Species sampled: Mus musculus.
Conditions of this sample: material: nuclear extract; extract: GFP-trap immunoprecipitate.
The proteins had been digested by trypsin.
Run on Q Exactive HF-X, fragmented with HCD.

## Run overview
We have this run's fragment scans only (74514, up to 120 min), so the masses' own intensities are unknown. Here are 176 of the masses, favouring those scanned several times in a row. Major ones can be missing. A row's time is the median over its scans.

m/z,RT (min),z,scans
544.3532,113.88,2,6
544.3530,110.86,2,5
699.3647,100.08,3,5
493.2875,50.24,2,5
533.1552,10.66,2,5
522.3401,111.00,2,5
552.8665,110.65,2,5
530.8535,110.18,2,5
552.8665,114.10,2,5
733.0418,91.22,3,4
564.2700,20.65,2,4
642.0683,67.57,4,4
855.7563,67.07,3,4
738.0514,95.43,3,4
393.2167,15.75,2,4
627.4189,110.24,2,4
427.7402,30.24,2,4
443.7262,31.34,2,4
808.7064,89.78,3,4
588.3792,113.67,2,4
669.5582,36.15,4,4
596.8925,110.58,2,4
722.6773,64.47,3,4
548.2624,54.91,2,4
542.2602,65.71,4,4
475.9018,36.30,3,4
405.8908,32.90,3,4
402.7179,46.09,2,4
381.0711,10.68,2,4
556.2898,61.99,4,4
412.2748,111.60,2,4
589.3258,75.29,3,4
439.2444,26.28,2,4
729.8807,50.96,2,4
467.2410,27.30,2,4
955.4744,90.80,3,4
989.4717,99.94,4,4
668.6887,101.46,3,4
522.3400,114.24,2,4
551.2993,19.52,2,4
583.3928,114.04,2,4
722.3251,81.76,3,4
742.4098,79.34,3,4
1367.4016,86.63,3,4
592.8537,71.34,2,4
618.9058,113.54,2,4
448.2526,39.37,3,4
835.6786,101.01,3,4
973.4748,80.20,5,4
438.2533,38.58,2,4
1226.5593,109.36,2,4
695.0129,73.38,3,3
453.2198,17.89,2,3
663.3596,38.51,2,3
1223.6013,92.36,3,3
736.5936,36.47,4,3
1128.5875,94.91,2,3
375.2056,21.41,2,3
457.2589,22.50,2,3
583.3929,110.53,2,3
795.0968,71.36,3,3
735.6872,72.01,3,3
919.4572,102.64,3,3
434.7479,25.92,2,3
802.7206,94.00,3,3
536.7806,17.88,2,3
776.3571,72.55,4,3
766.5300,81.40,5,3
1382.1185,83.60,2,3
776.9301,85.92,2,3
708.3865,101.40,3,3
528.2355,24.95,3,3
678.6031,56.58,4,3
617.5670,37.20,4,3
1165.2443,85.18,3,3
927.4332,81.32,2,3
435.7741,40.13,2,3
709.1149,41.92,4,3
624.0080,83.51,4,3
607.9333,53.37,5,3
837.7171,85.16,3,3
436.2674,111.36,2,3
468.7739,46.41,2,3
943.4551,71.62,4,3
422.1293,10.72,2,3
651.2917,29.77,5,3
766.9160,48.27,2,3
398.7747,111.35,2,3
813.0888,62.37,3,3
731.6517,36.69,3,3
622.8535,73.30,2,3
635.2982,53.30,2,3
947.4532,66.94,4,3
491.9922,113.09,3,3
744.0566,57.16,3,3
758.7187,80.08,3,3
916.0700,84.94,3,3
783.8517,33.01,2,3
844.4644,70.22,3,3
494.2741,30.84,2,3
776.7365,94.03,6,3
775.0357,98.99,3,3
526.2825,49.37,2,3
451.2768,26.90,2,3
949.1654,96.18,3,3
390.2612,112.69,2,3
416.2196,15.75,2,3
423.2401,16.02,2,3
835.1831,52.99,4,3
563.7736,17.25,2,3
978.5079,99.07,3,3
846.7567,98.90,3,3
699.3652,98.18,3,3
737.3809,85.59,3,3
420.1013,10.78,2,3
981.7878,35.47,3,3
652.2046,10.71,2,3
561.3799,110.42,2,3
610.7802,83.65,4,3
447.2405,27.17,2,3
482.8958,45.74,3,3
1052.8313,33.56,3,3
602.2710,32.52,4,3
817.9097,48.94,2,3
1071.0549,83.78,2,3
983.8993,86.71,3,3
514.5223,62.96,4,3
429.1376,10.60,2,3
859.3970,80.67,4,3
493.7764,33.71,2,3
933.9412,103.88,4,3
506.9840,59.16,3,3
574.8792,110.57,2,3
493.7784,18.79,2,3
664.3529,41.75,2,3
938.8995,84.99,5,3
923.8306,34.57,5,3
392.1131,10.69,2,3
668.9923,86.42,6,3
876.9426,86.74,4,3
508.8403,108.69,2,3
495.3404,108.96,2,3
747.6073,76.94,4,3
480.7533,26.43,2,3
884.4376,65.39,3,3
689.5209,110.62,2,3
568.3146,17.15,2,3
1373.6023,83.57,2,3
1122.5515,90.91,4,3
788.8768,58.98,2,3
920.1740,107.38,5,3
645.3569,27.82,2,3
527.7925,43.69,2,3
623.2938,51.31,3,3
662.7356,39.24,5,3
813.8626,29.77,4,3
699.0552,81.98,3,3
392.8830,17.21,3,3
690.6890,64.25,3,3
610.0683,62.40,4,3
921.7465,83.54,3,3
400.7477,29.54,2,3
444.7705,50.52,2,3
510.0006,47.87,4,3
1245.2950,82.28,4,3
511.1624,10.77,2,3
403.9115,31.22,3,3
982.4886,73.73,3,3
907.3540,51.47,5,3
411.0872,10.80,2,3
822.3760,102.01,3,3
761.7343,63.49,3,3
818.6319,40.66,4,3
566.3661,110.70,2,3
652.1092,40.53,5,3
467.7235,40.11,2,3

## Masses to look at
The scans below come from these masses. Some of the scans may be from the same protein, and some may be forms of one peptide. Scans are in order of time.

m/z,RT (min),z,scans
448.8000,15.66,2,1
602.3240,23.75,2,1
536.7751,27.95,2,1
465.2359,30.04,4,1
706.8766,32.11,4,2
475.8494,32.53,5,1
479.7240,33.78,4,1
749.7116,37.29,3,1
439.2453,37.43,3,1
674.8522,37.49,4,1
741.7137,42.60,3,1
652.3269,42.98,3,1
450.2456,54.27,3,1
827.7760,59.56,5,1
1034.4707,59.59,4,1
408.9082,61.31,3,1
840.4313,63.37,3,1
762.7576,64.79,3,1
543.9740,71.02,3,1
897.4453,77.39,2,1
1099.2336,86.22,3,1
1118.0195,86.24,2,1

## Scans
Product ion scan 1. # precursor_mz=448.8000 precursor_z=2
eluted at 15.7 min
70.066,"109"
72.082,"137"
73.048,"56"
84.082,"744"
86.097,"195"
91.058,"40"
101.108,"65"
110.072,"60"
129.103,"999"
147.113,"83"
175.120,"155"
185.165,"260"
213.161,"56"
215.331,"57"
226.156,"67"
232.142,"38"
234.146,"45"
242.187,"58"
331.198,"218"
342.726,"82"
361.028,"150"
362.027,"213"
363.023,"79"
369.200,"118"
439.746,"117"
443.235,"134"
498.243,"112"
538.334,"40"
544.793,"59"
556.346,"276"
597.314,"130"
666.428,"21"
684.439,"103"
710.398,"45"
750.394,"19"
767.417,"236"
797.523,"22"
Best match: VLKPKPSK
Chance of being right: 0.99
Runners-up: nothing close
From: BCL-6 corepressor (Bcor, Q8CGN4)
Fragment annotation: [(129.103, "y1-H2O"), (84.082, "K-NH3 immonium"), (556.346, "y5"), (185.165, "a2"), (331.198, "y3"), (86.097, "L/I immonium"), (72.082, "V immonium"), (70.066, "P immonium"), (684.439, "y6"), (147.113, "y1"), (342.726, "y6²⁺"), (101.108, "K immonium"), (213.161, "b2"), (234.146, "y2"), (538.334, "y5-H2O"), (797.523, "y7"), (666.428, "y6-H2O")]
Likely also present: KGLVEHGR/2 at m/z 448.26, with y1 175.120, y2 232.142, y3 369.200, y4 498.243, y5 597.314, y6 710.398, y7 767.417

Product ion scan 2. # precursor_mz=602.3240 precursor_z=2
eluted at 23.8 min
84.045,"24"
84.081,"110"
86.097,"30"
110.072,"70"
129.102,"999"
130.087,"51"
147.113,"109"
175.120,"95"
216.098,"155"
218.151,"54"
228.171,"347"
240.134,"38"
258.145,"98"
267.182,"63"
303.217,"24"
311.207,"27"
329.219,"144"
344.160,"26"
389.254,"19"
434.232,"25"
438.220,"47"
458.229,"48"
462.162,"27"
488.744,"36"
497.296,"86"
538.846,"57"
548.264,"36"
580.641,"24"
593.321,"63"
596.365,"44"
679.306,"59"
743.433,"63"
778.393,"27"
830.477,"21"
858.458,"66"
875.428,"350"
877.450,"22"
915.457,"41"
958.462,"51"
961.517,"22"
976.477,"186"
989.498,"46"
Best match: VKTPVMNSEAK
Chance of being right: 0.99
Runners-up: nothing close
From: WD repeat-containing protein 43 (Wdr43, Q6ZQL4)
Fragment annotation: [(129.102, "y1-H2O"), (875.428, "y8"), (228.171, "b2"), (976.477, "y9"), (329.219, "b3"), (84.081, "K-NH3 immonium"), (147.113, "y1"), (593.321, "precursor-H2O²⁺"), (679.306, "y6"), (218.151, "y2"), (958.462, "y9-H2O"), (130.087, "y1-NH3"), (438.220, "y8²⁺"), (548.264, "y5"), (488.744, "y9²⁺"), (311.207, "b3-H2O"), (434.232, "y4"), (84.045, "E-H2O immonium")]

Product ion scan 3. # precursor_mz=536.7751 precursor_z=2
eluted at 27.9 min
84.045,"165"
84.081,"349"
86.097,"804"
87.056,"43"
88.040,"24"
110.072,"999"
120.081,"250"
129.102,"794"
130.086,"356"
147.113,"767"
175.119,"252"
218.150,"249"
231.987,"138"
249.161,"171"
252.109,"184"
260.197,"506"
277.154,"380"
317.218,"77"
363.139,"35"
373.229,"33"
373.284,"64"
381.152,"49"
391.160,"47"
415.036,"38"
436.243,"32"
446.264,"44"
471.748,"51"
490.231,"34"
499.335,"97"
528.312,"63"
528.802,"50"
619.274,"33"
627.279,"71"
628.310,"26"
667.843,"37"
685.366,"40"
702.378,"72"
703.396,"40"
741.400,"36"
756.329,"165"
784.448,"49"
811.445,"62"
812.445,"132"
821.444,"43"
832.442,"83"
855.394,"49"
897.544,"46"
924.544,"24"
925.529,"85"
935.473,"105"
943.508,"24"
Best match: HNEFVEVAK
Chance of being right: 0.99
Runners-up: nothing close
From: F-box only protein 5 (Fbxo5, Q7TSG3)
Fragment annotation: [(110.072, "H immonium"), (129.102, "y1-H2O"), (147.113, "y1"), (130.086, "y1-NH3"), (84.081, "K-NH3 immonium"), (120.081, "F immonium"), (218.150, "y2"), (252.109, "b2"), (756.329, "b6"), (84.045, "E-H2O immonium"), (935.473, "y8"), (317.218, "y3"), (627.279, "b5"), (381.152, "b3"), (855.394, "b7"), (391.160, "internal NEF"), (446.264, "y4"), (87.056, "N immonium"), (821.444, "y7"), (363.139, "b3-H2O"), (490.231, "internal NEFV")]

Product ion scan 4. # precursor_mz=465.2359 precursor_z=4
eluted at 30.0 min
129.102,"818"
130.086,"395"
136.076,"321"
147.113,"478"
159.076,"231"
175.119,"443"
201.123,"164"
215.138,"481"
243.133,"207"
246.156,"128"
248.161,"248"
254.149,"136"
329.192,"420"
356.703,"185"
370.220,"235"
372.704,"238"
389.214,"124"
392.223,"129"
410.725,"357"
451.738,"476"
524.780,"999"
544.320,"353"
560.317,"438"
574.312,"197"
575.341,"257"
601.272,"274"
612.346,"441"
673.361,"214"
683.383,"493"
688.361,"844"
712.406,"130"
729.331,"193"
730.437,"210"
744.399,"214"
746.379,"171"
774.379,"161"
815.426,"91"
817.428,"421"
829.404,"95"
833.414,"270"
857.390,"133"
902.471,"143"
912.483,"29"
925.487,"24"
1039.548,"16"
Best match: ERWEQQVSAAESKPGR
Chance of being right: 0.99
Runners-up: nothing close
From: BCL-6 corepressor (Bcor, Q8CGN4)
Fragment annotation: [(451.738, "y9²⁺"), (175.119, "y1"), (329.192, "y3"), (544.320, "y5"), (601.272, "b4"), (372.704, "y7²⁺"), (744.399, "y7"), (673.361, "y6"), (729.331, "b5"), (902.471, "y9"), (857.390, "b6")]
Likely also present: RAAALEAHLDVTK/3 at m/z 465.60, with y1 147.113, y2 248.161, b4 370.220, y5 575.341, b6 612.346, b7 683.383, y8 912.483

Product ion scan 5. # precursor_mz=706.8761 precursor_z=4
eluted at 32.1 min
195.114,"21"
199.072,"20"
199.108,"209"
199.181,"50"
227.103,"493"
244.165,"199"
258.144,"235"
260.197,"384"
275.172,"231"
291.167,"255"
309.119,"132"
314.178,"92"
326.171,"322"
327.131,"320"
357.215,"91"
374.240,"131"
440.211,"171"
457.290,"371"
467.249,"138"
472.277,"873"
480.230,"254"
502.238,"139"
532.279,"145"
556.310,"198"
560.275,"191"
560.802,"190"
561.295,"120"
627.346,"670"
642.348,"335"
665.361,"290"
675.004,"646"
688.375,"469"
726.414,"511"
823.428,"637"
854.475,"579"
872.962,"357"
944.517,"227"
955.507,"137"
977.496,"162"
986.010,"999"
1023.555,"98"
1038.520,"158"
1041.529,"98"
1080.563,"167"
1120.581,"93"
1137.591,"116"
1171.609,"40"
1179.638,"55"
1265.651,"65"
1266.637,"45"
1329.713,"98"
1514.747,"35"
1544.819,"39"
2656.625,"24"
Best match: KEVAQAVQPEVTSQGTNITEEKPGRK
Chance of being right: 0.90
Runners-up: nothing close
From: BCL-6 corepressor (Bcor, Q8CGN4)
Fragment annotation: [(986.010, "y18²⁺"), (627.346, "b6"), (823.428, "y15²⁺"), (854.475, "b8"), (726.414, "b7"), (227.103, "internal PE"), (457.290, "y4"), (872.962, "y16²⁺"), (326.171, "internal PEV"), (665.361, "y12²⁺"), (258.144, "b2"), (944.517, "y8"), (199.108, "internal PE-CO"), (556.310, "b5"), (1080.563, "b10"), (977.496, "y18-NH3²⁺"), (532.279, "b10-NH3²⁺"), (1329.713, "y12"), (1041.529, "y19-NH3²⁺"), (314.178, "b6²⁺"), (357.215, "b3"), (1179.638, "b11")]

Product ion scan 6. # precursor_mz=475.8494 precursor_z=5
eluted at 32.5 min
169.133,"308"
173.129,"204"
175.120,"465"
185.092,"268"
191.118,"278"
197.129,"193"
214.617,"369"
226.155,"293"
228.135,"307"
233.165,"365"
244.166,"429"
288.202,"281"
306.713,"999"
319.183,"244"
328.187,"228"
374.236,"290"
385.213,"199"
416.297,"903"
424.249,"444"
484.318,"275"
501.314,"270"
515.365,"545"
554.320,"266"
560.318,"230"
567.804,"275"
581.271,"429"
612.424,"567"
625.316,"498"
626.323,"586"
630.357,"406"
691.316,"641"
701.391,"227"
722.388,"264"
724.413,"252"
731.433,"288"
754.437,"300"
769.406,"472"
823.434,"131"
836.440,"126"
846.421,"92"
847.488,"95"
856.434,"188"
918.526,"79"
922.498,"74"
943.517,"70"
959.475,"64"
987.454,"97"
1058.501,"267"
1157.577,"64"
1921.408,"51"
Best match: LNRQQTDMAVNWAGGLHHAKK
Chance of being right: 0.90
Runners-up: nothing close
From: Histone deacetylase 2 (Hdac2, P70288)
Fragment annotation: [(424.249, "y8²⁺"), (228.135, "b2"), (1058.501, "b9"), (856.434, "b7"), (987.454, "b8"), (847.488, "y8"), (918.526, "y9"), (959.475, "a8"), (1157.577, "b10")]

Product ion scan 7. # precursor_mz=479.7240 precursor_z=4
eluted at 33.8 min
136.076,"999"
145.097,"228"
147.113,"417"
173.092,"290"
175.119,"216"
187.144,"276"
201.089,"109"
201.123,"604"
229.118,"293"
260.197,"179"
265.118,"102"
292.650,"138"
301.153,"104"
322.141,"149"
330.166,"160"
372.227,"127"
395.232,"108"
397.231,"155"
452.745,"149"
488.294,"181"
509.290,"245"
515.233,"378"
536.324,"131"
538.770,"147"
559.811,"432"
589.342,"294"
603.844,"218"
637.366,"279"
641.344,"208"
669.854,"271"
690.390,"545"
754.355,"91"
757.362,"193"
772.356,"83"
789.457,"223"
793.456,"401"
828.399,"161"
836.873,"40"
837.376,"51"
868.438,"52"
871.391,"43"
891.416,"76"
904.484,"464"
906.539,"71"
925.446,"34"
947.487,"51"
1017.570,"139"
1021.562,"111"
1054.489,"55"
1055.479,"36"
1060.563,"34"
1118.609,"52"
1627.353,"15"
Best match: ATAEEMTKYHSDEYIK
Chance of being right: 0.99
Runners-up: nothing close
From: Histone deacetylase 2 (Hdac2, P70288)
Fragment annotation: [(136.076, "Y immonium"), (147.113, "y1"), (515.233, "y12³⁺"), (173.092, "b2"), (145.097, "a2"), (260.197, "y2"), (754.355, "y6"), (772.356, "y12²⁺"), (891.416, "y7"), (1054.489, "y8"), (837.376, "y13²⁺ isotope"), (836.873, "y13²⁺")]
Likely also present: TGYTLDVTTGQRK/3 at m/z 480.59, with b3 322.141, y4 488.294, y5 589.342, y6 690.390, y7 789.457, y8 904.484, y9 1017.570, y10 1118.609

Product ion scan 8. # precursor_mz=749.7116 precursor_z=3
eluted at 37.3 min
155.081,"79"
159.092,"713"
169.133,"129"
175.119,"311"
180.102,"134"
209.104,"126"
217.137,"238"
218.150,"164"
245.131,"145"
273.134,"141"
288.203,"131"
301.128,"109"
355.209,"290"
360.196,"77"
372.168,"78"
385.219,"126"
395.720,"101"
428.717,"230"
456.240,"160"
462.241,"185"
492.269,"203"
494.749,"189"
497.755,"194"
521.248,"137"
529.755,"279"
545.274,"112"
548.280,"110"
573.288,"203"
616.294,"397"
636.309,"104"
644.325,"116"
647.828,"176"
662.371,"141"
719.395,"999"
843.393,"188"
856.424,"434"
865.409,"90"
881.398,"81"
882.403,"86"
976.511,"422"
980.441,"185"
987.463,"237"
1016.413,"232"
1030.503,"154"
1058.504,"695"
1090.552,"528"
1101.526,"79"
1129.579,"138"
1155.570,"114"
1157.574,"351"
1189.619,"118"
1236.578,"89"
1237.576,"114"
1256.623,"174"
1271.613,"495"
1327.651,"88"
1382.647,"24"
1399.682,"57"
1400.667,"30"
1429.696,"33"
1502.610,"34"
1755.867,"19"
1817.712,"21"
Compared with scan 6, this peptide measures about 128.10 Da lighter. The peaks in common include scan 6's b7, b8, b9 and b10. Shifted by that mass, divided by the ion's charge: scan 6's y8 to 719.395 (y7 here), y8²⁺ to 360.196 (y7²⁺ here).
Best match: LNRQQTDMAVNWAGGLHHAK
Chance of being right: 0.99
Runners-up: nothing close
From: Histone deacetylase 2 (Hdac2, P70288)
Fragment annotation: [(719.395, "y7"), (159.092, "W immonium"), (1058.504, "b9"), (1090.552, "y10"), (1271.613, "b11"), (856.424, "b7"), (976.511, "y9"), (1157.574, "b10"), (355.209, "y3"), (529.755, "b9²⁺"), (987.463, "b8"), (428.717, "b7²⁺"), (492.269, "y4"), (218.150, "y2"), (1030.503, "a9"), (662.371, "y6"), (273.134, "internal NW-CO"), (1129.579, "a10"), (521.248, "b9-NH3²⁺"), (209.104, "internal HA"), (1189.619, "y11"), (301.128, "internal NW"), (636.309, "b11²⁺"), (395.720, "y8²⁺"), (372.168, "internal NWA"), (360.196, "y7²⁺"), (1755.867, "b16")]

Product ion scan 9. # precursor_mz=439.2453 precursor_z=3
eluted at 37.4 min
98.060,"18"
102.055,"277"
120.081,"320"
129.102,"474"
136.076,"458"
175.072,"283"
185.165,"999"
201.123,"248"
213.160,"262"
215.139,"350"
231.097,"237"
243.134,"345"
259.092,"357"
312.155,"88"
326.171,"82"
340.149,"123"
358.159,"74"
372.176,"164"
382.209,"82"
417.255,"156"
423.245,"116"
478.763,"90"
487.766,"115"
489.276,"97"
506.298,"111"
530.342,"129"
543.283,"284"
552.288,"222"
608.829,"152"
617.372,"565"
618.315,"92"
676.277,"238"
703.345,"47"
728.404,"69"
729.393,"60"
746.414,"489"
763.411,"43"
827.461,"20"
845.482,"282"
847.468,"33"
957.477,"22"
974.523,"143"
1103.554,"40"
Best match: VLEEVESLNRK
Chance of being right: 0.99
Runners-up: nothing close
From: Integrator complex subunit 7 (Ints7, Q7TQK1)
Fragment annotation: [(185.165, "a2"), (617.372, "y5"), (746.414, "y6"), (129.102, "y1-H2O"), (259.092, "internal EE"), (215.139, "internal LE-CO"), (243.134, "internal LE"), (543.283, "y9-H2O²⁺"), (845.482, "y7"), (102.055, "E immonium"), (213.160, "b2"), (201.123, "internal SL"), (231.097, "internal EE-CO"), (552.288, "y9²⁺"), (372.176, "internal LEE"), (417.255, "y3"), (608.829, "y10²⁺"), (974.523, "y8"), (530.342, "y4"), (340.149, "internal EEV-H2O"), (423.245, "y7²⁺"), (487.766, "y8²⁺"), (478.763, "y8-H2O²⁺"), (358.159, "internal EEV"), (728.404, "y6-H2O"), (729.393, "y6-NH3")]

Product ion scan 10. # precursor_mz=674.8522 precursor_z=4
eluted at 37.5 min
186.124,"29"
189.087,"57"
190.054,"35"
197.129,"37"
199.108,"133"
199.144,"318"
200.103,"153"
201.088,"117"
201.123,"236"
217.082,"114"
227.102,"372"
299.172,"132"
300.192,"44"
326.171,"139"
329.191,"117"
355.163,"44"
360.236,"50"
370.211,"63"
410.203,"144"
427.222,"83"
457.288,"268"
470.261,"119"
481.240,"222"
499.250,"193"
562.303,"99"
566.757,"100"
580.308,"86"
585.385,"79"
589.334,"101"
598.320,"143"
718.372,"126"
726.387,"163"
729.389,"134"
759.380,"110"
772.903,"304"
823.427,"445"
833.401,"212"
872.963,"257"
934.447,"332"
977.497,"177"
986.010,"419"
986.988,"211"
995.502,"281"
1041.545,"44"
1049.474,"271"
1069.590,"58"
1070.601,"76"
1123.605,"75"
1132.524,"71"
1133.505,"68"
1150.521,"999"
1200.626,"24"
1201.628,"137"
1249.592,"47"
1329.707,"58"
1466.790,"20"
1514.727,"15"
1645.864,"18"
Compared with scan 5, this peptide measures about 128.10 Da lighter. Shared peaks include that scan's y4, y12, y16²⁺ and y18²⁺. Moved by the same mass: scan 5's b6 to 499.250 (b5 here), b7 to 598.320 (b6 here), b8 to 726.387 (b7 here).
Best match: EVAQAVQPEVTSQGTNITEEKPGRK
Chance of being right: 0.99
Runners-up: nothing close
From: BCL-6 corepressor (Bcor, Q8CGN4)
Fragment annotation: [(823.427, "b8"), (986.010, "y18²⁺"), (227.102, "internal PE"), (772.903, "y14²⁺"), (457.288, "y4"), (872.963, "y16²⁺"), (201.123, "a2"), (481.240, "b5-H2O"), (499.250, "b5"), (977.497, "y18-NH3²⁺"), (726.387, "b7"), (200.103, "internal AQ"), (410.203, "b4-H2O"), (598.320, "b6"), (326.171, "internal PEV"), (729.389, "y13²⁺"), (199.108, "internal PE-CO"), (299.172, "internal VAQ"), (580.308, "b6-H2O"), (427.222, "internal PEVT"), (585.385, "y5"), (370.211, "internal VAQA"), (1329.707, "y12"), (189.087, "internal TS"), (360.236, "y3"), (355.163, "internal QPE"), (1645.864, "y15")]
Likely also present: VVTDTDETELAR/2 at m/z 674.83, with b2 199.144, b3 300.192, y5 589.334, y6 718.372, y7 833.401, y8 934.447, y9 1049.474, y10 1150.521, y11 1249.592

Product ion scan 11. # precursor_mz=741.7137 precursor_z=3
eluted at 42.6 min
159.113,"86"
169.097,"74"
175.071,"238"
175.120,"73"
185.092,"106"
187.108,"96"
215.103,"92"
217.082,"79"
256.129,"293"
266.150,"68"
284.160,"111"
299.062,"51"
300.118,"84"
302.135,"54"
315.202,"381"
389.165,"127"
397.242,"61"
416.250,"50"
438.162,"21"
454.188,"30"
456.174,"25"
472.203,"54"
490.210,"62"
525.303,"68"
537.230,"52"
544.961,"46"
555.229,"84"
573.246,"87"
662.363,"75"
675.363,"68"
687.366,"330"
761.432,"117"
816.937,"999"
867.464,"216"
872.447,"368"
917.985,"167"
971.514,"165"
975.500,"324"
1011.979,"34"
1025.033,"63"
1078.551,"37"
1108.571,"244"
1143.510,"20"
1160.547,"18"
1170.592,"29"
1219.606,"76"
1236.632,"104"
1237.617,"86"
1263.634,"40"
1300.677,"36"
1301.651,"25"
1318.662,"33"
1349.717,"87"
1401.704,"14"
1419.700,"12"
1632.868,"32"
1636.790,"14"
Best match: SSVDTTPSVIQHVGQPSSTPAK
Chance of being right: 0.99
Runners-up: nothing close
From: BCL-6 corepressor (Bcor, Q8CGN4)
Fragment annotation: [(816.937, "y16²⁺"), (315.202, "y3"), (872.447, "y9"), (687.366, "y7"), (975.500, "y19²⁺"), (256.129, "b3-H2O"), (1108.571, "y11"), (175.071, "b2"), (867.464, "y17²⁺"), (917.985, "y18²⁺"), (971.514, "y10"), (389.165, "b4"), (284.160, "internal PSV"), (185.092, "internal PS"), (1236.632, "y12"), (187.108, "internal SV"), (215.103, "internal VD"), (1349.717, "y13"), (573.246, "b6-H2O"), (159.113, "internal SV-CO"), (217.082, "internal DT"), (1219.606, "y12-NH3"), (662.363, "internal PSVIQH"), (169.097, "internal PA"), (266.150, "internal PSV-H2O"), (525.303, "internal PSVIQ"), (675.363, "y13²⁺"), (1025.033, "y20²⁺"), (490.210, "b5"), (397.242, "internal PSVI"), (472.203, "b5-H2O"), (302.135, "internal SVD"), (416.250, "y4"), (1632.868, "y16")]

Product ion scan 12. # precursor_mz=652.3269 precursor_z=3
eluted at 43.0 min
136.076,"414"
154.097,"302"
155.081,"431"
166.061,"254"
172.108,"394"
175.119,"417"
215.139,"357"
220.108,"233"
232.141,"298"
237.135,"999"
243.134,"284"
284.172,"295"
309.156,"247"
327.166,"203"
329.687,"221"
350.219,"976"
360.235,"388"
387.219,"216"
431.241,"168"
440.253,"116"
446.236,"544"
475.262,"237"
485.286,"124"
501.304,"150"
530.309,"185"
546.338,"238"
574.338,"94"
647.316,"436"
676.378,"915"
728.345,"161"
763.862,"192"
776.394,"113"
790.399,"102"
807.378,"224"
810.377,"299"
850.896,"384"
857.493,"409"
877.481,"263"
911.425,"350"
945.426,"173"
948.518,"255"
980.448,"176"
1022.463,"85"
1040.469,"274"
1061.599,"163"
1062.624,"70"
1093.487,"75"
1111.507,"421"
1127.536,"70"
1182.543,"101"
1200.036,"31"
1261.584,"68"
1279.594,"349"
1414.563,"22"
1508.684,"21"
Best match: VHLPTQPAAETYSEFHK
Chance of being right: 0.99
Runners-up: nothing close
From: BCL-6 corepressor (Bcor, Q8CGN4)
Fragment annotation: [(237.135, "b2"), (350.219, "b3"), (676.378, "b6"), (647.316, "y5"), (1111.507, "y9"), (136.076, "Y immonium"), (911.425, "y7"), (1279.594, "y11"), (810.377, "y6"), (284.172, "y2"), (1040.469, "y8"), (309.156, "internal PTQ-H2O"), (329.687, "b6-H2O²⁺"), (387.219, "b7²⁺"), (327.166, "internal PTQ"), (530.309, "b5-H2O"), (431.241, "y3"), (440.253, "internal LPTQ"), (1182.543, "y10"), (1022.463, "y8-H2O"), (1093.487, "y9-H2O"), (1261.584, "y11-H2O")]

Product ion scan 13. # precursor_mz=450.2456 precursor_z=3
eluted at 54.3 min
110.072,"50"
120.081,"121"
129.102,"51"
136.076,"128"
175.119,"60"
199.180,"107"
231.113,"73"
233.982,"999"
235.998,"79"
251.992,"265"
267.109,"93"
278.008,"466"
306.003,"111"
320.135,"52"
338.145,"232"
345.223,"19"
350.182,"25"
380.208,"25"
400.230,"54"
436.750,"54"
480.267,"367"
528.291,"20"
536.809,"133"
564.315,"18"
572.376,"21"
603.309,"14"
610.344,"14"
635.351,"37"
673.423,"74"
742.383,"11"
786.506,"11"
Best match: EFISLREELGR
Chance of being right: 0.99
Runners-up: nothing close
From: BCL-6 corepressor (Bcor, Q8CGN4)
Fragment annotation: [(480.267, "y8²⁺"), (536.809, "y9²⁺"), (120.081, "F immonium"), (175.119, "y1"), (436.750, "y7²⁺"), (380.208, "y6²⁺"), (528.291, "y9-NH3²⁺"), (345.223, "y3"), (603.309, "y5"), (610.344, "y10²⁺"), (742.383, "y6-NH3")]

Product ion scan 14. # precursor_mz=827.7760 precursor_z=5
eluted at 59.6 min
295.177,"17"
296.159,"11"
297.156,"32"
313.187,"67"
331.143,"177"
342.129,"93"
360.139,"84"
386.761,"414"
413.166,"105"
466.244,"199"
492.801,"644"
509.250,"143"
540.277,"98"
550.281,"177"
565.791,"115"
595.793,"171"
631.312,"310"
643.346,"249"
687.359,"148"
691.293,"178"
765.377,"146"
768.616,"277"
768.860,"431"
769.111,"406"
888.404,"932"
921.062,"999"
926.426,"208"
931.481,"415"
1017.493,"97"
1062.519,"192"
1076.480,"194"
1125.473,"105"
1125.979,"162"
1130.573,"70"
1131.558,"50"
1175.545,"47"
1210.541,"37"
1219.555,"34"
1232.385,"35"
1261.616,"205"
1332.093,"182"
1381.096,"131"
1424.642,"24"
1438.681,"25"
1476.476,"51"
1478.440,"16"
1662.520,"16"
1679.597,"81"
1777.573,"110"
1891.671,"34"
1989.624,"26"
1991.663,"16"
Best match: MLPHAPGVQMQAIPEDAVHEDS(+79.97)GDEDGEDPDKRISIR
Chance of being right: 0.80
Runners-up: nothing close
From: Histone deacetylase 2 (Hdac2, P70288), if the peptide is right
Fragment annotation: [(921.062, "y24³⁺"), (492.801, "y8²⁺"), (931.481, "b9"), (386.761, "y6²⁺"), (631.312, "b12²⁺"), (643.346, "y11²⁺"), (1261.616, "b12"), (466.244, "b9²⁺"), (1076.480, "y19-H3PO4²⁺"), (1062.519, "b10"), (1332.093, "y24-H3PO4²⁺"), (331.143, "internal MQA"), (550.281, "b5"), (595.793, "b11²⁺"), (1125.979, "y19²⁺ isotope"), (765.377, "y13²⁺"), (413.166, "internal PEDA"), (1125.473, "y19²⁺"), (342.129, "internal PED"), (313.187, "internal QAI")]

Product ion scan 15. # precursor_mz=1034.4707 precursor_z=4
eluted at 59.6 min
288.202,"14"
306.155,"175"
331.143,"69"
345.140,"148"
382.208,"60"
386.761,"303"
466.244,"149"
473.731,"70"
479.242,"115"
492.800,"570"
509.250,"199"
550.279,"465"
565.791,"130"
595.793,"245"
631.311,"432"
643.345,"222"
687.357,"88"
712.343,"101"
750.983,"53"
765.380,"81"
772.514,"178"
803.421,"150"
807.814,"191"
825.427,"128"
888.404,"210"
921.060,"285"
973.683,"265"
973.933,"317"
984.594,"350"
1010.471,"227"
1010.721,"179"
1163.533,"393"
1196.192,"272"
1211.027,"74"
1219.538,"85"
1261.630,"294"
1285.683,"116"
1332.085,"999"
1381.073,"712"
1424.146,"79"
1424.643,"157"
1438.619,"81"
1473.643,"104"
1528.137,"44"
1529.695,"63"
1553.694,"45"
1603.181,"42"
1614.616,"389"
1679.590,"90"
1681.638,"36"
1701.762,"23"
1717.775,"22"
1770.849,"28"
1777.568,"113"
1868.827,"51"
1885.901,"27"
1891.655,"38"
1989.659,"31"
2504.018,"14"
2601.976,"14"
Best match: MLPHAPGVQMQAIPEDAVHEDS(+79.97)GDEDGEDPDKRISIR
Chance of being right: 0.75
Runners-up: nothing close
From: Histone deacetylase 2 (Hdac2, P70288), if the peptide is right
Fragment annotation: [(1332.085, "y24-H3PO4²⁺"), (1381.073, "y24²⁺"), (492.800, "y8²⁺"), (550.279, "b5"), (631.311, "b12²⁺"), (984.594, "y8"), (386.761, "y6²⁺"), (921.060, "y24³⁺"), (595.793, "b11²⁺"), (643.345, "y11²⁺"), (772.514, "y6"), (306.155, "internal PHA"), (1424.643, "y26-H3PO4²⁺ isotope"), (803.421, "b8"), (466.244, "b9²⁺"), (1285.683, "y11"), (479.242, "b4"), (1219.538, "y33³⁺"), (765.380, "y13²⁺"), (1424.146, "y26-H3PO4²⁺"), (331.143, "internal MQA"), (382.208, "internal PGVQ"), (1553.694, "y28-H3PO4²⁺"), (288.202, "y2")]

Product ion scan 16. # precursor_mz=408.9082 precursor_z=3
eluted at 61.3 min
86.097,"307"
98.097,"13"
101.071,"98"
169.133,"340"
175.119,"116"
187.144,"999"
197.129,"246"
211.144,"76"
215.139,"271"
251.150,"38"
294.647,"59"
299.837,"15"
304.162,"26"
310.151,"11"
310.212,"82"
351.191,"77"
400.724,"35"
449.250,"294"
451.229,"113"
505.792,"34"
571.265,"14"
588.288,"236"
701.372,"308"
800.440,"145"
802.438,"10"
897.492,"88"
Best match: TLLPVLHFER
Chance of being right: 0.99
Runners-up: nothing close
From: F-box only protein 5 (Fbxo5, Q7TSG3)
Fragment annotation: [(187.144, "a2"), (701.372, "y5"), (86.097, "L/I immonium"), (449.250, "y7²⁺"), (215.139, "b2"), (197.129, "b2-H2O"), (588.288, "y4"), (800.440, "y6"), (175.119, "y1"), (451.229, "y3"), (897.492, "y7"), (310.212, "b3-H2O"), (351.191, "y5²⁺"), (211.144, "internal LP"), (294.647, "y4²⁺"), (251.150, "internal LH"), (400.724, "y6²⁺"), (505.792, "y8²⁺"), (304.162, "y2"), (299.837, "y7³⁺"), (571.265, "y4-NH3")]

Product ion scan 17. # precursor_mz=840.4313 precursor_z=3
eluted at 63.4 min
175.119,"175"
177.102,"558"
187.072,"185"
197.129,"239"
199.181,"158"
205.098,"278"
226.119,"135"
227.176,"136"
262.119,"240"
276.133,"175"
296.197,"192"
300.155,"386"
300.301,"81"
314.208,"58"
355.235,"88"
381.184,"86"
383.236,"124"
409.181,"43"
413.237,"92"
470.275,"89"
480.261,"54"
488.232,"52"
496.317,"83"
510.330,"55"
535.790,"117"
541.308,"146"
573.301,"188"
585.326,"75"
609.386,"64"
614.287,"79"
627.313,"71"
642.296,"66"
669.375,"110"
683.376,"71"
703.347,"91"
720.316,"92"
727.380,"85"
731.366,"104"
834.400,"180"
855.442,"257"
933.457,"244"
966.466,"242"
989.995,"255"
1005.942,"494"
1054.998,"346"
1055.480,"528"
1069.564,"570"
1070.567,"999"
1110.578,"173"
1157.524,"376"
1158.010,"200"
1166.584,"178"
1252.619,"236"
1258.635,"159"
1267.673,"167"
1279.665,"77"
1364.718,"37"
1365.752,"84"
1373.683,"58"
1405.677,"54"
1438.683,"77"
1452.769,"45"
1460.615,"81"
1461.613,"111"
Best match: GEILQIVNREDPNWWQASHVK
Chance of being right: 0.99
Runners-up: nothing close
From: Protein PALS2 (Pals2, Q9JLB0)
Fragment annotation: [(300.155, "b3"), (855.442, "y7"), (989.995, "b16²⁺"), (933.457, "y15²⁺"), (1252.619, "y10"), (187.072, "b2"), (1110.578, "y18²⁺"), (1267.673, "b11"), (541.308, "b5"), (383.236, "y3"), (669.375, "y6"), (731.366, "b13-NH3²⁺"), (413.237, "b4"), (470.275, "y4"), (355.235, "internal ILQ"), (1364.718, "b12")]

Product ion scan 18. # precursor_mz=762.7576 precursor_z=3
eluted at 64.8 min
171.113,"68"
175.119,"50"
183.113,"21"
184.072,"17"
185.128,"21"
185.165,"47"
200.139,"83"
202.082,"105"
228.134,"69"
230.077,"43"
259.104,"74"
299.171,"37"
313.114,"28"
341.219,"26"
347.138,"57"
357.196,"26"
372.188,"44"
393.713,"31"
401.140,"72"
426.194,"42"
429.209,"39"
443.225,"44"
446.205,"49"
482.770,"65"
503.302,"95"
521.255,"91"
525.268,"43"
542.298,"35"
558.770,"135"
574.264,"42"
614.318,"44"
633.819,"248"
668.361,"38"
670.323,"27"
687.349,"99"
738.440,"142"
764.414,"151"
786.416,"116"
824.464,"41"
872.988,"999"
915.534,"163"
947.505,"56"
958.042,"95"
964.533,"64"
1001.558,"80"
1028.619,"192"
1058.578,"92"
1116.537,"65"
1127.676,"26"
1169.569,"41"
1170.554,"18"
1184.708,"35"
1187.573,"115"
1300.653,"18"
Best match: AVNSGLPGDTALLLPPSPRPSAR
Chance of being right: 0.90
Runners-up: nothing close
From: BCL-6 corepressor (Bcor, Q8CGN4)
Fragment annotation: [(872.988, "y17²⁺"), (738.440, "y14²⁺"), (202.082, "internal NS"), (958.042, "y19²⁺"), (1058.578, "y21²⁺"), (1001.558, "y20²⁺"), (259.104, "internal NSG"), (171.113, "b2"), (482.770, "y9²⁺"), (964.533, "y9"), (947.505, "y9-NH3"), (175.119, "y1"), (372.188, "b4"), (525.268, "b6-NH3"), (824.464, "y16²⁺"), (429.209, "b5"), (542.298, "b6"), (185.128, "internal AL"), (184.072, "internal NS-H2O")]

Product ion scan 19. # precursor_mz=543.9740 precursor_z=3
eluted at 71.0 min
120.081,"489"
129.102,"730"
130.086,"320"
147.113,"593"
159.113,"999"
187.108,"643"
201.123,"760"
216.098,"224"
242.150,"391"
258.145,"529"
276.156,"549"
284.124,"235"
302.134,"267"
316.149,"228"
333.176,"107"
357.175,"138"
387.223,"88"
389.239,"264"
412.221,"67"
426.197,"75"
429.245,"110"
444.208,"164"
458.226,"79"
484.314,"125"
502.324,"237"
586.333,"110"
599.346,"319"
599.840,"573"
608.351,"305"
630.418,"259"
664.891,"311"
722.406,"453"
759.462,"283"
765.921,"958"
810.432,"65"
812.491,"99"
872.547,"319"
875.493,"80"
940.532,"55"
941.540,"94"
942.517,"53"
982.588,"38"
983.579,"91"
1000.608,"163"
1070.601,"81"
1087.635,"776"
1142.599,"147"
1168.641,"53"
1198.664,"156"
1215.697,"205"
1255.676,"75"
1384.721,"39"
Best match: VSDIQSQLEKLIEK
Chance of being right: 0.99
Runners-up: nothing close
From: ATP-dependent RNA helicase DDX18 (Ddx18, Q8K363)
Fragment annotation: [(159.113, "a2"), (765.921, "y13²⁺"), (1087.635, "y9"), (129.102, "y1-H2O"), (187.108, "b2"), (147.113, "y1"), (599.840, "y10-NH3²⁺"), (276.156, "y2"), (258.145, "y2-H2O"), (722.406, "y12²⁺"), (242.150, "internal IQ"), (130.086, "y1-NH3"), (599.346, "y10-H2O²⁺"), (872.547, "y7"), (664.891, "y11²⁺"), (608.351, "y10²⁺"), (759.462, "y6"), (302.134, "b3"), (389.239, "y3"), (630.418, "y5"), (502.324, "y4"), (284.124, "b3-H2O"), (316.149, "internal SDI"), (216.098, "internal QS"), (1215.697, "y10"), (444.208, "internal SDIQ"), (1000.608, "y8"), (1198.664, "y10-NH3"), (357.175, "internal DIQ"), (484.314, "y4-H2O"), (983.579, "y8-NH3"), (1070.601, "y9-NH3"), (458.226, "internal SQLE"), (982.588, "y8-H2O")]

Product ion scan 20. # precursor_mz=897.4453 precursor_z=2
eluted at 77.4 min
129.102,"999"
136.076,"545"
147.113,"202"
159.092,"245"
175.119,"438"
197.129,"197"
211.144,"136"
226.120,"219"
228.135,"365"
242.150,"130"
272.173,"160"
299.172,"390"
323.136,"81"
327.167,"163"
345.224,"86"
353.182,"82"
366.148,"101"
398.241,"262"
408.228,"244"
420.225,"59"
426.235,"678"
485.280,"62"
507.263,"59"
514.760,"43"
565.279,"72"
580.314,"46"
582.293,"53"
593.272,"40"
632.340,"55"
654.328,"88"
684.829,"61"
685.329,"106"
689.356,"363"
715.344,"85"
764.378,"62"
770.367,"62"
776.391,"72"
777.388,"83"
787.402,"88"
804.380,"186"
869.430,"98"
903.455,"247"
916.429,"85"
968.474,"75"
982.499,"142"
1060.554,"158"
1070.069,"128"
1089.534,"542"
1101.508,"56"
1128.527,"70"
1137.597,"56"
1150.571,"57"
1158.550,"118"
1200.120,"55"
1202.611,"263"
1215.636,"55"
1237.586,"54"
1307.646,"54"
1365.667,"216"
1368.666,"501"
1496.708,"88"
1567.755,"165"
Best match: (-17.03)-QSKVPLNQFDFSWSK
Chance of being right: 0.99
Runners-up: nothing close
From: ATP-dependent RNA helicase DDX18 (Ddx18, Q8K363)
Fragment annotation: [(129.102, "y1-H2O"), (426.235, "b4"), (1368.666, "y11"), (299.172, "a3"), (398.241, "a4"), (159.092, "W immonium"), (408.228, "b4-H2O"), (147.113, "y1"), (327.167, "b3"), (654.328, "y5"), (715.344, "internal PLNQFD"), (916.429, "y7"), (684.829, "y11²⁺"), (420.225, "y3"), (507.263, "y4")]

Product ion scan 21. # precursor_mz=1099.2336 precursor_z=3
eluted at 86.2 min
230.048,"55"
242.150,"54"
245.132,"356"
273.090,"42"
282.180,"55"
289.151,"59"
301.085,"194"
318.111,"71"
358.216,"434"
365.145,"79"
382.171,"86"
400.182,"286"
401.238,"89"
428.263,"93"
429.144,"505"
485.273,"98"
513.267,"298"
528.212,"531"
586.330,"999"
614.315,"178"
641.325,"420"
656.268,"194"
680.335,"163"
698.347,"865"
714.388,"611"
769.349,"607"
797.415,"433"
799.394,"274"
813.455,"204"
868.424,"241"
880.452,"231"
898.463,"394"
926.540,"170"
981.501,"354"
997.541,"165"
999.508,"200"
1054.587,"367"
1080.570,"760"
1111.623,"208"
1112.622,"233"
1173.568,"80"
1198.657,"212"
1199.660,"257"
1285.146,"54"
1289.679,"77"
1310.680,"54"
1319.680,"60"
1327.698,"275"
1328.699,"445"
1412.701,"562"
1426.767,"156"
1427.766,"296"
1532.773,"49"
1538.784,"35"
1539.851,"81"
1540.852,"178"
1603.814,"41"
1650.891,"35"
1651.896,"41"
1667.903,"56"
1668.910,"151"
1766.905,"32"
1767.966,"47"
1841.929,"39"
Best match: no confident match

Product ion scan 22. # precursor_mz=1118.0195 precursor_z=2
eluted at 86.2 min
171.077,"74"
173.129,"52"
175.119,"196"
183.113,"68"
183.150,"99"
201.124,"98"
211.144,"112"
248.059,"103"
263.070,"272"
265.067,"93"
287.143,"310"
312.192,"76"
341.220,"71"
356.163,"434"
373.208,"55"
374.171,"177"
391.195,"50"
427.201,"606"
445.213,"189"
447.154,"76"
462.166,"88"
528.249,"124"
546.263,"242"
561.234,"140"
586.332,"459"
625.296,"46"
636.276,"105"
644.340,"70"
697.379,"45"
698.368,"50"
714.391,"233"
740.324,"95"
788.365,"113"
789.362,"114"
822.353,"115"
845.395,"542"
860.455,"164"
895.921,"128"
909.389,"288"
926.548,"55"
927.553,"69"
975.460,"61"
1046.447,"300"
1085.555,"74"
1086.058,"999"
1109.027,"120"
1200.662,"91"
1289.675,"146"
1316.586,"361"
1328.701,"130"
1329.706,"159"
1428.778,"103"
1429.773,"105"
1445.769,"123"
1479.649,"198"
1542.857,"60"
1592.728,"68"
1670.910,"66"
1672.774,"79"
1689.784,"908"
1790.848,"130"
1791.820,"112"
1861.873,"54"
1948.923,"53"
Best match: (+42.01)-MLSATPLYGNVHSWMNSER
Chance of being right: 0.99
Runners-up: nothing close
From: BCL-6 corepressor (Bcor, Q8CGN4)
Fragment annotation: [(1689.784, "y14"), (427.201, "b4-H2O"), (845.395, "y14²⁺"), (356.163, "b3-H2O"), (1316.586, "y11"), (287.143, "b2"), (1046.447, "y8"), (909.389, "y7"), (546.263, "b5"), (1479.649, "y12"), (175.119, "y1"), (445.213, "b4"), (374.171, "b3"), (1790.848, "y15"), (895.921, "y15²⁺"), (528.249, "b5-H2O"), (1109.027, "precursor-H2O²⁺"), (822.353, "y6"), (788.365, "y13-NH3²⁺"), (211.144, "internal PL"), (636.276, "y5"), (183.150, "internal PL-CO"), (201.124, "internal LS"), (740.324, "y12²⁺"), (462.166, "internal MNSE"), (1672.774, "y14-NH3"), (312.192, "internal TPL"), (644.340, "internal PLYGNV"), (1592.728, "y13"), (183.113, "internal LS-H2O"), (373.208, "internal LSAT"), (1861.873, "y16"), (1948.923, "y17"), (173.129, "internal LS-CO"), (391.195, "y3"), (625.296, "b6-H2O")]

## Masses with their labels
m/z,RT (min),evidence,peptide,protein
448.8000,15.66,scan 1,VLKPKPSK,Bcor
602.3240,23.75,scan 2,VKTPVMNSEAK,Wdr43
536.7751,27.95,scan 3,HNEFVEVAK,Fbxo5
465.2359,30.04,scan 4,ERWEQQVSAAESKPGR,Bcor
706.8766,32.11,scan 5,KEVAQAVQPEVTSQGTNITEEKPGRK,Bcor
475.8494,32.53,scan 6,LNRQQTDMAVNWAGGLHHAKK,Hdac2
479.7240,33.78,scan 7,ATAEEMTKYHSDEYIK,Hdac2
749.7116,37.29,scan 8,LNRQQTDMAVNWAGGLHHAK,Hdac2
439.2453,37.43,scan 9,VLEEVESLNRK,Ints7
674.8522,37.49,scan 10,EVAQAVQPEVTSQGTNITEEKPGRK,Bcor
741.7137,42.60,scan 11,SSVDTTPSVIQHVGQPSSTPAK,Bcor
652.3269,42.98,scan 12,VHLPTQPAAETYSEFHK,Bcor
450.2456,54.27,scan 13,EFISLREELGR,Bcor
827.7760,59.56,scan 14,MLPHAPGVQMQAIPEDAVHEDS(+79.97)GDEDGEDPDKRISIR (uncertain),"Hdac2, if the peptide is right"
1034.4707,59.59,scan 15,MLPHAPGVQMQAIPEDAVHEDS(+79.97)GDEDGEDPDKRISIR (uncertain),"Hdac2, if the peptide is right"
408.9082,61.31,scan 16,TLLPVLHFER,Fbxo5
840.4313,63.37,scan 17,GEILQIVNREDPNWWQASHVK,Pals2
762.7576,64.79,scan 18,AVNSGLPGDTALLLPPSPRPSAR,Bcor
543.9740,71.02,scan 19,VSDIQSQLEKLIEK,Ddx18
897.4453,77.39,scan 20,(-17.03)-QSKVPLNQFDFSWSK,Ddx18
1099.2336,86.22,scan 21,unknown,-
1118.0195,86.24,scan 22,(+42.01)-MLSATPLYGNVHSWMNSER,Bcor

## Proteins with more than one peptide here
- Scans 1, 4, 5, 10, 11, 12, 13, 18 and 22: 9 peptides of BCL-6 corepressor (Bcor, Q8CGN4). These scans cover residues 1-19, 320-359, 588-609, 852-862, 959-966, 1219-1234 and 1238-1263 of its 1759 residues.
- Scans 3 and 16: 2 peptides of F-box only protein 5 (Fbxo5, Q7TSG3). These scans cover residues 165-174 and 333-341 of its 421 residues.
- Scans 6, 7 and 8: 3 peptides of Histone deacetylase 2 (Hdac2, P70288). These scans cover residues 60-75 and 125-145 of its 488 residues. Scans 14 and 15 may belong here too.
- Scans 19 and 20: 2 peptides of ATP-dependent RNA helicase DDX18 (Ddx18, Q8K363). These scans cover residues 533-561 of its 660 residues.